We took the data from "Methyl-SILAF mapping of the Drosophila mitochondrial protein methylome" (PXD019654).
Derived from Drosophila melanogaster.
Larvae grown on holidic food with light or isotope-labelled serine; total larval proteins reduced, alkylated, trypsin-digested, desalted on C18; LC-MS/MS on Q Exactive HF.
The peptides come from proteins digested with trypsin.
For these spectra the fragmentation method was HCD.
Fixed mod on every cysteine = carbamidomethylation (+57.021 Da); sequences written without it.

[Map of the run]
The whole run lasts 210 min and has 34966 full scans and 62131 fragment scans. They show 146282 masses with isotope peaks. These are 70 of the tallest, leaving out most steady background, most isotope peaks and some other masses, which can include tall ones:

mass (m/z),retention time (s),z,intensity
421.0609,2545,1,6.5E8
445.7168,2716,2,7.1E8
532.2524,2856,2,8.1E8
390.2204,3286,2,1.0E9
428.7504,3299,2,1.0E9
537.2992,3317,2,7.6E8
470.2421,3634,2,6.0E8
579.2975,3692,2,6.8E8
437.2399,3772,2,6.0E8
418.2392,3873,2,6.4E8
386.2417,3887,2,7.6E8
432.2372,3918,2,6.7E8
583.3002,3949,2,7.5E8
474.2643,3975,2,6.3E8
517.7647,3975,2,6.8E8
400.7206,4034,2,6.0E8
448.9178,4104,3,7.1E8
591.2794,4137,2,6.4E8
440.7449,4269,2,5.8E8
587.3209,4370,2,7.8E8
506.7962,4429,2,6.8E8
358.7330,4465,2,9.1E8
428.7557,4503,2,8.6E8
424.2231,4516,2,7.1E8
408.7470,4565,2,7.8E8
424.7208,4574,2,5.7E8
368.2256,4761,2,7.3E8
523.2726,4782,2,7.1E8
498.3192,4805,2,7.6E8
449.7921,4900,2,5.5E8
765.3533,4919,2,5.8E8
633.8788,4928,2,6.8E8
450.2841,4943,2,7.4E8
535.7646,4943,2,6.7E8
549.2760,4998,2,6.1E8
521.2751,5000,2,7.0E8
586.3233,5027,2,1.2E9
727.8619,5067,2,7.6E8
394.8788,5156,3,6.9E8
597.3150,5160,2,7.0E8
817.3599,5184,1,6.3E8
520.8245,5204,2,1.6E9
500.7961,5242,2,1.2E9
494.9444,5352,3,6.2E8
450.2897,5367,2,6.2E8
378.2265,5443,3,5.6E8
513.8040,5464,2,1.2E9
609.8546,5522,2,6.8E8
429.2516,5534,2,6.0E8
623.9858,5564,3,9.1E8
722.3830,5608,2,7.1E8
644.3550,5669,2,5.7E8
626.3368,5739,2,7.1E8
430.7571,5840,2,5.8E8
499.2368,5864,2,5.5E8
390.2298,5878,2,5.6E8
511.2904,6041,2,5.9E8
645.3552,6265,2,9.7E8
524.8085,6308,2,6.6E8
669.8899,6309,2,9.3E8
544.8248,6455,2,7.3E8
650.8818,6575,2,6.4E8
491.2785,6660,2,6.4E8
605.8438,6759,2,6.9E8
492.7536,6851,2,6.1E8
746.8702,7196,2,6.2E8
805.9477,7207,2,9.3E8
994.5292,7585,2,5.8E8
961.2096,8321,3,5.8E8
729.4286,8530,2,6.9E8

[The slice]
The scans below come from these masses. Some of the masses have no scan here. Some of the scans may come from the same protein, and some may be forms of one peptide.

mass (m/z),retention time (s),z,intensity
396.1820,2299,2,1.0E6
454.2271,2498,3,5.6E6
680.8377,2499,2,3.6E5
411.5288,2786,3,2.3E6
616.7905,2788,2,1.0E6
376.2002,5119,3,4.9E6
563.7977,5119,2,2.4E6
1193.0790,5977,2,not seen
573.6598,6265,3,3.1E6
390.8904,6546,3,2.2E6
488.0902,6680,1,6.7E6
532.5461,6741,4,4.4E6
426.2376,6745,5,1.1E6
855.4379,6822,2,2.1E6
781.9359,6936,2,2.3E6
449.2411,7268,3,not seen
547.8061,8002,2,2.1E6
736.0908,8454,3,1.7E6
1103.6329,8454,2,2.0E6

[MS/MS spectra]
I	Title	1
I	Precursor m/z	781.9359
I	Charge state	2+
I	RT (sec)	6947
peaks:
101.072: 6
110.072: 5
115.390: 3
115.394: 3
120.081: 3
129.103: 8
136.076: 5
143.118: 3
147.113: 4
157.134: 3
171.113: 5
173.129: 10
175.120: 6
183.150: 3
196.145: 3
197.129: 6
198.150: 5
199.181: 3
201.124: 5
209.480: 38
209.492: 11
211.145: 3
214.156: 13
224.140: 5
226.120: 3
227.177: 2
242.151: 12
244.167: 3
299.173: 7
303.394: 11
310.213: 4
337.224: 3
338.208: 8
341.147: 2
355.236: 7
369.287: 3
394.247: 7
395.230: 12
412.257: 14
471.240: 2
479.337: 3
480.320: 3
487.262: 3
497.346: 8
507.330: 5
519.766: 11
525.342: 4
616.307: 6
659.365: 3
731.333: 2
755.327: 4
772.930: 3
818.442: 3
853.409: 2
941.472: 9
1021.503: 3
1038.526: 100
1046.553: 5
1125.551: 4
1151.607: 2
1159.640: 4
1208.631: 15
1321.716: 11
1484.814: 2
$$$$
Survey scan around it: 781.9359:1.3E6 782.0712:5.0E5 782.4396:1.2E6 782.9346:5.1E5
What it could be:
1. QLLGLPPLDESQPR [99%]
Ion assignments:
175.120 y1
487.262 y4
616.307 y5
731.333 y6
941.472 y8
471.240 y8²⁺
1038.526 y9
519.766 y9²⁺
1151.607 y10
1208.631 y11
1321.716 y12
242.151 b2
355.236 b3
412.257 b4
525.342 b5
1021.503 y9-NH3
224.140 b2-H2O
337.224 b3-H2O
338.208 b3-NH3
394.247 b4-H2O
395.230 b4-NH3
507.330 b5-H2O
101.072 a1
214.156 a2
497.346 a5
772.930 precursor-H2O²⁺
143.118 internal-LG-CO
171.113 internal-LG
183.150 internal-LP-CO
199.181 internal-LL-CO
211.145 internal-LP
226.120 internal-QP
227.177 internal-LL

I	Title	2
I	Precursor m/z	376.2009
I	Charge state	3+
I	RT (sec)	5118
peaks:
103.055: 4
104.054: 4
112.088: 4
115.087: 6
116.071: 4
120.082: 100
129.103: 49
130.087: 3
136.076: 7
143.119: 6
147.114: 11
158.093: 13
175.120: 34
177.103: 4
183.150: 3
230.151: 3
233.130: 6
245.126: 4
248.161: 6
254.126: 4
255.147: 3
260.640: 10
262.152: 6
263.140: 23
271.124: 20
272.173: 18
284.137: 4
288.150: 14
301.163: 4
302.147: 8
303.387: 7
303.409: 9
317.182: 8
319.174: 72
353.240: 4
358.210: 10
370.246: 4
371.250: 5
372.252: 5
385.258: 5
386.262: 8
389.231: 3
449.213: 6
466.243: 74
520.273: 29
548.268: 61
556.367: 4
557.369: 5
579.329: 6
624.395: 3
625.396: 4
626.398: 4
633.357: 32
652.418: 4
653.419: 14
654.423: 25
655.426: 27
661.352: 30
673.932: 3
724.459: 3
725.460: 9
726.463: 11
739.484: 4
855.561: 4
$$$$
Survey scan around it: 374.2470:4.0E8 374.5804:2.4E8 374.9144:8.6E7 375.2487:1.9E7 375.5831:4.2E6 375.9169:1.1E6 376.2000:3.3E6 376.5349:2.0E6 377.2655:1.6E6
What it could be:
1. MRPYLFGSR [99%]
Ion assignments:
175.120 y1
262.152 y2
319.174 y3
466.243 y4
579.329 y5
288.150 b2
548.268 b4
661.352 b5
158.093 y1-NH3
245.126 y2-NH3
301.163 y3-H2O
302.147 y3-NH3
449.213 y4-NH3
271.124 b2-NH3
520.273 a4
633.357 a5
104.054 imm. M
112.088 imm. R-NH3
120.082 imm. F
136.076 imm. Y

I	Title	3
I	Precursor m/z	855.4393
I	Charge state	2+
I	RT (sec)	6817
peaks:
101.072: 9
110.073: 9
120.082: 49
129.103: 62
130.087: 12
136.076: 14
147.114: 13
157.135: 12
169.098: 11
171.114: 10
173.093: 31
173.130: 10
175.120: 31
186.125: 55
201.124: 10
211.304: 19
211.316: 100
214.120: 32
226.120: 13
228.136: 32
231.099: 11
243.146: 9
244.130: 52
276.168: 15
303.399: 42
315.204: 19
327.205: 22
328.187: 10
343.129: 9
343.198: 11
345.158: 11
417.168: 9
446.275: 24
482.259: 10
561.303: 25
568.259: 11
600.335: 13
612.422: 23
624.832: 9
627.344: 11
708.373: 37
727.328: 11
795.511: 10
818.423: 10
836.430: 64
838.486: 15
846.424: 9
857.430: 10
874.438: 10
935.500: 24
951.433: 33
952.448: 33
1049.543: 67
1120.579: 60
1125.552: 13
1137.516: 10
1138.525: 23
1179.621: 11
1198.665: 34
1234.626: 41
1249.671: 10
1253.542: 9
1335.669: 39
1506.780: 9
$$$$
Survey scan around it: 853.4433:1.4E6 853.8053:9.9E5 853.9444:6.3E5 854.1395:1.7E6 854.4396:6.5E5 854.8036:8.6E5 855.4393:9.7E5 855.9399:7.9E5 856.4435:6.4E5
What it could be:
1. GGIFTNANVQFDAVTR [99%]
Ion assignments:
175.120 y1
276.168 y2
446.275 y4
561.303 y5
708.373 y6
836.430 y7
935.500 y8
1049.543 y9
1120.579 y10
1234.626 y11
1335.669 y12
228.136 b3
818.423 y7-H2O
101.072 imm. Q
120.082 imm. F

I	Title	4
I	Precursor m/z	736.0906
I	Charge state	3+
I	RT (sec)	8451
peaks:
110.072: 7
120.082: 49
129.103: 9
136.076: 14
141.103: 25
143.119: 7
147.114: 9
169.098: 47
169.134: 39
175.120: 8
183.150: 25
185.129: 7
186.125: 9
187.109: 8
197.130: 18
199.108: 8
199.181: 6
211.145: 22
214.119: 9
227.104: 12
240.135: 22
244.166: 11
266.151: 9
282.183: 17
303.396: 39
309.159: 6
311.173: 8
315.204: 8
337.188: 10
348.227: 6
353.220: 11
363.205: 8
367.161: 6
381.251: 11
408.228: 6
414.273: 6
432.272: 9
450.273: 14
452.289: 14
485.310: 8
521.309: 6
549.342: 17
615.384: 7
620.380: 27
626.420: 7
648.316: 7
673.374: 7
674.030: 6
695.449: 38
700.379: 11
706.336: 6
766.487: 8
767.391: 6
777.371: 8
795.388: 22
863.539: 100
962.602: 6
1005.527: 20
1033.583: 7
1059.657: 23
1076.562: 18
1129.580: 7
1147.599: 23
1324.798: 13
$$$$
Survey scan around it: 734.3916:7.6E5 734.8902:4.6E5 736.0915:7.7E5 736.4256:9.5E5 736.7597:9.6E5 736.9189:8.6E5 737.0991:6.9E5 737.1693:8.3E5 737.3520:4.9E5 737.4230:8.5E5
What it could be:
1. FGFGPFAAPLAAPVPAPLAVAPK [99%]
Ion assignments:
147.114 y1
244.166 y2
315.204 y3
414.273 y4
485.310 y5
695.449 y7
348.227 y7²⁺
766.487 y8
863.539 y9
432.272 y9²⁺
962.602 y10
1059.657 y11
795.388 b8
1005.527 b10
1076.562 b11
1147.599 b12
129.103 y1-H2O
706.336 b7-H2O
777.371 b8-H2O
1129.580 b12-H2O
767.391 a8
240.135 internal-AAP
266.151 internal-PAP
282.183 internal-APL
353.220 internal-AAPL
381.251 internal-PLAV
450.273 internal-PLAAP
452.289 internal-PLAVA
549.342 internal-PLAAPV
120.082 imm. F

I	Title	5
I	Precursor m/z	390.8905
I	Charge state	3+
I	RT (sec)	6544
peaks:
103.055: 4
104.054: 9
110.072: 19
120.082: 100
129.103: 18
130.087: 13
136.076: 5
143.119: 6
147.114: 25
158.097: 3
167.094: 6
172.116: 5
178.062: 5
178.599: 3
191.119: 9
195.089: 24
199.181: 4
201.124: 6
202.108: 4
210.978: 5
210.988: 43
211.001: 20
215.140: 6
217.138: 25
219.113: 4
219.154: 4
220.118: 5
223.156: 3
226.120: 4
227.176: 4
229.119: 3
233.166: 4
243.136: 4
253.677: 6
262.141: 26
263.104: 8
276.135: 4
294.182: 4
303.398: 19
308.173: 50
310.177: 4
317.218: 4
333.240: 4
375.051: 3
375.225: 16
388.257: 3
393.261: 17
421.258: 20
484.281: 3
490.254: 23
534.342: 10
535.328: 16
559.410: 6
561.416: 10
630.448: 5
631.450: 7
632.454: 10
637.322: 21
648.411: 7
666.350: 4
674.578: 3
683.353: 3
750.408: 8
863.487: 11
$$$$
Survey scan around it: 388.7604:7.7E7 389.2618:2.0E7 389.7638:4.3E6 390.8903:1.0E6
What it could be:
1. LGHLIFDLDK [99%]
Ion assignments:
147.114 y1
262.141 y2
375.225 y3
490.254 y4
637.322 y5
750.408 y6
863.487 y7
308.173 b3
421.258 b4
534.342 b5
129.103 y1-H2O
130.087 y1-NH3
143.119 a2
393.261 a4
167.094 internal-GH-CO
195.089 internal-GH
199.181 internal-LI-CO
201.124 internal-DL-CO
227.176 internal-LI
229.119 internal-DL
263.104 internal-FD
110.072 imm. H
120.082 imm. F

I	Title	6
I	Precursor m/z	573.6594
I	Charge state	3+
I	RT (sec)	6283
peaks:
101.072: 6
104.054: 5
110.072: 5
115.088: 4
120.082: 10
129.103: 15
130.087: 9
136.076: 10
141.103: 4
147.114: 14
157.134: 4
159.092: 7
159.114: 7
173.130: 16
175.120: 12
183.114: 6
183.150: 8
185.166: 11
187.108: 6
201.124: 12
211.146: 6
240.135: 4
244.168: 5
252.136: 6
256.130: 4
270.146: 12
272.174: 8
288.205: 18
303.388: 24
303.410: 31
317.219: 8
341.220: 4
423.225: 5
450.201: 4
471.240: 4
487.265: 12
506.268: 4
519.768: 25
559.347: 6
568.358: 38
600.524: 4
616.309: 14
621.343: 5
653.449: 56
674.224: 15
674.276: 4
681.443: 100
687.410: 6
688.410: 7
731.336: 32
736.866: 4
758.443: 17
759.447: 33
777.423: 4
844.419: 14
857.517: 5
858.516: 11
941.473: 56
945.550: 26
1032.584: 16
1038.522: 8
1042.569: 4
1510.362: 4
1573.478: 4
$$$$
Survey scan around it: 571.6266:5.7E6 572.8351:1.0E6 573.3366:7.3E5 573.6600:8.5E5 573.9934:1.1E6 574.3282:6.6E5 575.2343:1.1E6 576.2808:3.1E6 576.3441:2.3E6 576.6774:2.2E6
Compared with scan 1, the neutral mass is about 156.10 Da heavier. Recurring here: scan 1's y1, y4, y5, y6, y8, y8²⁺, y9 and y9²⁺. Shifted by that mass: that scan's b4 to 568.358 (b5 here), b5 to 681.443 (b6 here).
What it could be:
1. RQLLGLPPLDESQPR [99%]
Ion assignments:
175.120 y1
272.174 y2
487.265 y4
616.309 y5
731.336 y6
844.419 y7
941.473 y8
471.240 y8²⁺
1038.522 y9
519.768 y9²⁺
568.358 b5
681.443 b6
858.516 b8-NH3
653.449 a6
183.150 internal-LP-CO
211.146 internal-LP
423.225 internal-PPLD
101.072 imm. Q

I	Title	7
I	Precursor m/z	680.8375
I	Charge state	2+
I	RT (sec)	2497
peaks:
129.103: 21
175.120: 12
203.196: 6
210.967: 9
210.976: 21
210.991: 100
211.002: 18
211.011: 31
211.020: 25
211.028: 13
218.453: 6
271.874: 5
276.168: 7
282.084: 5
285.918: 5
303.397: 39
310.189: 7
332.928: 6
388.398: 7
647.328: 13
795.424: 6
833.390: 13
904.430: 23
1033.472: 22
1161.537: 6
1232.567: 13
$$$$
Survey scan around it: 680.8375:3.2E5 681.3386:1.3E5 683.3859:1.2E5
What it could be:
1. KAQEAGEFSHTR [99%]
Ion assignments:
175.120 y1
276.168 y2
647.328 y5
833.390 y7
904.430 y8
1033.472 y9
1161.537 y10
1232.567 y11
310.189 b3-H2O

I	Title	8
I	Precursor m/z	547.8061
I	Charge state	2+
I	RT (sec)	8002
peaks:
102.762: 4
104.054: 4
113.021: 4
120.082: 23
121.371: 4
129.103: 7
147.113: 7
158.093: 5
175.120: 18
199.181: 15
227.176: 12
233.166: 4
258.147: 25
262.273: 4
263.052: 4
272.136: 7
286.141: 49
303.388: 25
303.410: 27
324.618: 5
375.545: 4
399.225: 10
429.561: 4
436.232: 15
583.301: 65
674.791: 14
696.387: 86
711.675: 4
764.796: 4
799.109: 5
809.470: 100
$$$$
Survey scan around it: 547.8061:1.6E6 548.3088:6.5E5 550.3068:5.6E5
What it could be:
1. DGIILFFNR [99%]
Ion assignments:
175.120 y1
436.232 y3
583.301 y4
696.387 y5
809.470 y6
286.141 b3
399.225 b4
158.093 y1-NH3
272.136 y2-NH3
258.147 a3
199.181 internal-II-CO
227.176 internal-II
120.082 imm. F

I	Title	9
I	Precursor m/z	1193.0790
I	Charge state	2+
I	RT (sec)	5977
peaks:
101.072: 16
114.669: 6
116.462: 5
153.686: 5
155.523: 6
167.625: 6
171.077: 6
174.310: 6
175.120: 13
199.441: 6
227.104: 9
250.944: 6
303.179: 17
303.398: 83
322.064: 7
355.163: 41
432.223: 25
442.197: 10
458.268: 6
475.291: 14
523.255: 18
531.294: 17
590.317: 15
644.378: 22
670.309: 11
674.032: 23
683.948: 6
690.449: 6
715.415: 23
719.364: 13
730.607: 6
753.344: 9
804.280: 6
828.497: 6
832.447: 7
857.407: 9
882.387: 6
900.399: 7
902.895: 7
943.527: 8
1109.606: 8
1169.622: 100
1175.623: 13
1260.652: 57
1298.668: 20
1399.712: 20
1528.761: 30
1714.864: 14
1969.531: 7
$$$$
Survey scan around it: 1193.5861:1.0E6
What it could be:
1. STQPEQSVETEPEDIALVEQR [99%]
Ion assignments:
175.120 y1
303.179 y2
432.223 y3
531.294 y4
644.378 y5
715.415 y6
828.497 y7
943.527 y8
1169.622 y10
1298.668 y11
1399.712 y12
1528.761 y13
1714.864 y15
857.407 b8
171.077 b2-H2O
227.104 internal-PE
355.163 internal-QPE
442.197 internal-PEQS
670.309 internal-PEQSVE
101.072 imm. Q

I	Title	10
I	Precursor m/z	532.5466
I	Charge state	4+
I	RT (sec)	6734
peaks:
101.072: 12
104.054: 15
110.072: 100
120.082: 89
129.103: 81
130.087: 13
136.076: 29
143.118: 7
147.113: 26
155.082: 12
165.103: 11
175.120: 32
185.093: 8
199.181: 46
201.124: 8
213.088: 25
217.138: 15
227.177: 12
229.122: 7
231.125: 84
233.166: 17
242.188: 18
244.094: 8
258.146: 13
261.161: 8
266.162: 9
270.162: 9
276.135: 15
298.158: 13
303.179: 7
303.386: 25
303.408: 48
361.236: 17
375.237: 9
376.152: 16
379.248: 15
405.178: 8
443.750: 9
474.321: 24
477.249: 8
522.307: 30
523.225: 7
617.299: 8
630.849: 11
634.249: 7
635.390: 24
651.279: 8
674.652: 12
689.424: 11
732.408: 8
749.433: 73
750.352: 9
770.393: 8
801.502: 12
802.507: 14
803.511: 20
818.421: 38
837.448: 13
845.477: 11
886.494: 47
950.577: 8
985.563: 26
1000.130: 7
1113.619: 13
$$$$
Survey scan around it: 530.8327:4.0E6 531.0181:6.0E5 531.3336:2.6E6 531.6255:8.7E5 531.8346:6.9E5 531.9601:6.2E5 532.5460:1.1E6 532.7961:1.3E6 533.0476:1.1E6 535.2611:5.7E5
What it could be:
1. ILKHPDYFQVHNLFTVR [99%]
Ion assignments:
175.120 y1
375.237 y3
522.307 y4
635.390 y5
749.433 y6
886.494 y7
443.750 y7²⁺
985.563 y8
1113.619 y9
630.849 y10²⁺
818.421 y13²⁺
227.177 b2
732.408 y6-NH3
474.321 b4-H2O
199.181 a2
185.093 internal-PD-CO
201.124 internal-TV
213.088 internal-PD
233.166 internal-LF-CO
242.188 internal-LK
261.161 internal-LF
266.162 internal-KH
276.135 internal-FQ
376.152 internal-PDY
379.248 internal-LKH
523.225 internal-PDYF
651.279 internal-PDYFQ
750.352 internal-PDYFQV
101.072 imm. Q
110.072 imm. H
120.082 imm. F
136.076 imm. Y

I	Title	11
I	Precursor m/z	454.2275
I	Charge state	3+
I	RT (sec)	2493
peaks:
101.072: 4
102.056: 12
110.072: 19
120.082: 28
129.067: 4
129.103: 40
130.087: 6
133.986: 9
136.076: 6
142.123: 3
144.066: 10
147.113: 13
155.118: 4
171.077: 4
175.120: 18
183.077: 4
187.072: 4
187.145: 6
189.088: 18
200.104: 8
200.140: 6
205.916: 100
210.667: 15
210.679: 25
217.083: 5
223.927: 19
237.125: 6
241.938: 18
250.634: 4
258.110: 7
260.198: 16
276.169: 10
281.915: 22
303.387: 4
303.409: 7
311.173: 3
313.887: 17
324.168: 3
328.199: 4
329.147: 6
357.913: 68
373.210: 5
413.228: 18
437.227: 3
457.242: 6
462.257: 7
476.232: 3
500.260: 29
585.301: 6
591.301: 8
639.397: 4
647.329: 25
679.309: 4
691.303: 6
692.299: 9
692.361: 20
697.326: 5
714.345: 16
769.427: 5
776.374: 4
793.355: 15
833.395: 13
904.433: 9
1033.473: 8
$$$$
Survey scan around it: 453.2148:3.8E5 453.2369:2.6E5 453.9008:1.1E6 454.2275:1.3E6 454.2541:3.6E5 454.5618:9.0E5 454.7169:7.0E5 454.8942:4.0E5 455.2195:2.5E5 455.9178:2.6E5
The same neutral mass as scan 7, at another charge and at about the same time. Shared peaks include that scan's y1, y2, y5, y7, y8 and y9.
What it could be:
1. KAQEAGEFSHTR [99%]
Ion assignments:
175.120 y1
276.169 y2
413.228 y3
500.260 y4
250.634 y4²⁺
647.329 y5
324.168 y5²⁺
776.374 y6
833.395 y7
904.433 y8
1033.473 y9
200.140 b2
328.199 b3
457.242 b4
585.301 b6
714.345 b7
311.173 b3-NH3
258.110 internal-EAG
329.147 internal-AQE
101.072 imm. Q
102.056 imm. E
110.072 imm. H
120.082 imm. F

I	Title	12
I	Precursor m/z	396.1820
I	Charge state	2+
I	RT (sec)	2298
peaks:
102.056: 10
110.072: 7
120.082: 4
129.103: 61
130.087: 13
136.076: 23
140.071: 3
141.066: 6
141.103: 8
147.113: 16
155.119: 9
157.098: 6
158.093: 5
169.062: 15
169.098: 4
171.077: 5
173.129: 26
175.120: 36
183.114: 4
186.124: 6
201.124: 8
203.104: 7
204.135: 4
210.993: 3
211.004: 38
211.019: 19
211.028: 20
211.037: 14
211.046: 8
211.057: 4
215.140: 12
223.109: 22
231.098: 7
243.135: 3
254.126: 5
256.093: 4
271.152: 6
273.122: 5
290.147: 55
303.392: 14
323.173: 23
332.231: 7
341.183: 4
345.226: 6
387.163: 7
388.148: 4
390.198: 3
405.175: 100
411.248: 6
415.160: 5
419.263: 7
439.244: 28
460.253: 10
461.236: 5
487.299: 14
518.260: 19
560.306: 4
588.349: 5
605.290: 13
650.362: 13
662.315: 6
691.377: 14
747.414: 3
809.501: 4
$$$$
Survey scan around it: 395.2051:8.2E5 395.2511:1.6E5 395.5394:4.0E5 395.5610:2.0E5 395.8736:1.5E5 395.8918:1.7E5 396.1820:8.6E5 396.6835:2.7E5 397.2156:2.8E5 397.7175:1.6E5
What it could be:
1. EGSLDDR [99%]
Ion assignments:
175.120 y1
290.147 y2
405.175 y3
518.260 y4
605.290 y5
662.315 y6
158.093 y1-NH3
273.122 y2-NH3
387.163 y3-H2O
388.148 y3-NH3
169.062 b2-H2O
256.093 b3-H2O
102.056 a1

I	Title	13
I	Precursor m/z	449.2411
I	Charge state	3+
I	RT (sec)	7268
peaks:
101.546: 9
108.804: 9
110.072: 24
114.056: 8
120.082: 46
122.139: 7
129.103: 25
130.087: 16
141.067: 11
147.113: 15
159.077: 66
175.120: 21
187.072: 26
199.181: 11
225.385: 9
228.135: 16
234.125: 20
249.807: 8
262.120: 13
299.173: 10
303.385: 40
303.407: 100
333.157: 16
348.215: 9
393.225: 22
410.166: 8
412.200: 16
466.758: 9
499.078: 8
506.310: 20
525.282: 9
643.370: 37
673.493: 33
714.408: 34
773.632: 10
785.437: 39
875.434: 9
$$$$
What it could be:
1. DALNFAAHIAFR [99%]
Ion assignments:
175.120 y1
393.225 y3
506.310 y4
643.370 y5
714.408 y6
785.437 y7
466.758 y8²⁺
187.072 b2
159.077 a2
228.135 internal-LN
234.125 internal-NF-CO
262.120 internal-NF
299.173 internal-ALN
333.157 internal-NFA
110.072 imm. H
120.082 imm. F

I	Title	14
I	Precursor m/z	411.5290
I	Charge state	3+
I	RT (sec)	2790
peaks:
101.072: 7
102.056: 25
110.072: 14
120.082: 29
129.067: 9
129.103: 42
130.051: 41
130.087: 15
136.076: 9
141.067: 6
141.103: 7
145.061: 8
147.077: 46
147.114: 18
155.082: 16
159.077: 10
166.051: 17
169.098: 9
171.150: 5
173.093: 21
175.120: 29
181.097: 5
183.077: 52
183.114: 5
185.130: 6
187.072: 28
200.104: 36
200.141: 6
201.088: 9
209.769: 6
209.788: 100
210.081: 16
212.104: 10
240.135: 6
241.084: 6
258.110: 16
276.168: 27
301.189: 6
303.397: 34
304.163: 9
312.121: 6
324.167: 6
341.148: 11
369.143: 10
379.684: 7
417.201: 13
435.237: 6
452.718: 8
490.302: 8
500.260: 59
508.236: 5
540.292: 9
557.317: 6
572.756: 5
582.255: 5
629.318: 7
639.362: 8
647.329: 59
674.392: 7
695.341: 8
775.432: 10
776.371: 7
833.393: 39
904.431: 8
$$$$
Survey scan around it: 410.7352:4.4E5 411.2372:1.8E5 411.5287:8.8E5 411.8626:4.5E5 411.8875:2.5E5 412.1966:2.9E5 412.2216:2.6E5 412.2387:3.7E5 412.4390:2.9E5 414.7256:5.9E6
Compared with scan 7, the neutral mass is about 128.10 Da lighter. The peaks in common include scan 7's y1, y2, y5, y7 and y8.
What it could be:
1. AQEAGEFSHTR [99%]
Ion assignments:
175.120 y1
276.168 y2
500.260 y4
647.329 y5
324.167 y5²⁺
776.371 y6
833.393 y7
417.201 y7²⁺
904.431 y8
452.718 y8²⁺
200.104 b2
629.318 y5-H2O
379.684 y6-H2O²⁺
508.236 y9-H2O²⁺
572.756 y10-NH3²⁺
183.077 b2-NH3
312.121 b3-NH3
258.110 internal-EAG
101.072 imm. Q
102.056 imm. E
110.072 imm. H
120.082 imm. F

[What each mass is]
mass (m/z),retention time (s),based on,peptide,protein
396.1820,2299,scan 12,EGSLDDR,mRpS2
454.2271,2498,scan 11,KAQEAGEFSHTR,mRpS2
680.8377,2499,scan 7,KAQEAGEFSHTR,mRpS2
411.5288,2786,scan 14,AQEAGEFSHTR,mRpS2
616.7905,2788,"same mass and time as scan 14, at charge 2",AQEAGEFSHTR,mRpS2
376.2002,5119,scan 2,MRPYLFGSR,mRpS2
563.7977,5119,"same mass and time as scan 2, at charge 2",MRPYLFGSR,mRpS2
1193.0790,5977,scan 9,STQPEQSVETEPEDIALVEQR,mRpS2
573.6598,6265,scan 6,RQLLGLPPLDESQPR,mRpS2
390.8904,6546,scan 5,LGHLIFDLDK,mRpS2
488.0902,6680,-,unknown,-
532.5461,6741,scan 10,ILKHPDYFQVHNLFTVR,mRpS2
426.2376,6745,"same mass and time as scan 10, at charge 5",ILKHPDYFQVHNLFTVR,mRpS2
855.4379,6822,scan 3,GGIFTNANVQFDAVTR,mRpS2
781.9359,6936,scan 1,QLLGLPPLDESQPR,mRpS2
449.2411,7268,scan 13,DALNFAAHIAFR,mRpS2
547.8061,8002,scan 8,DGIILFFNR,mRpS2
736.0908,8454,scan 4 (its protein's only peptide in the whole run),FGFGPFAAPLAAPVPAPLAVAPK,RE26528p (Q8SWS3) (rests on one peptide)
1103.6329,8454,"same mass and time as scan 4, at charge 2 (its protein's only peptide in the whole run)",FGFGPFAAPLAAPVPAPLAVAPK,RE26528p (Q8SWS3) (rests on one peptide)

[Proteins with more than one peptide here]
- Scans 1, 2, 3, 5, 6, 7, 8, 9, 10, 11, 12, 13 and 14: 12 peptides of Small ribosomal subunit protein uS2m (mRpS2, Q8MSS7). These scans cover residues 24-61, 74-99, 106-126, 137-148, 152-167 and 244-258 of its 264 residues.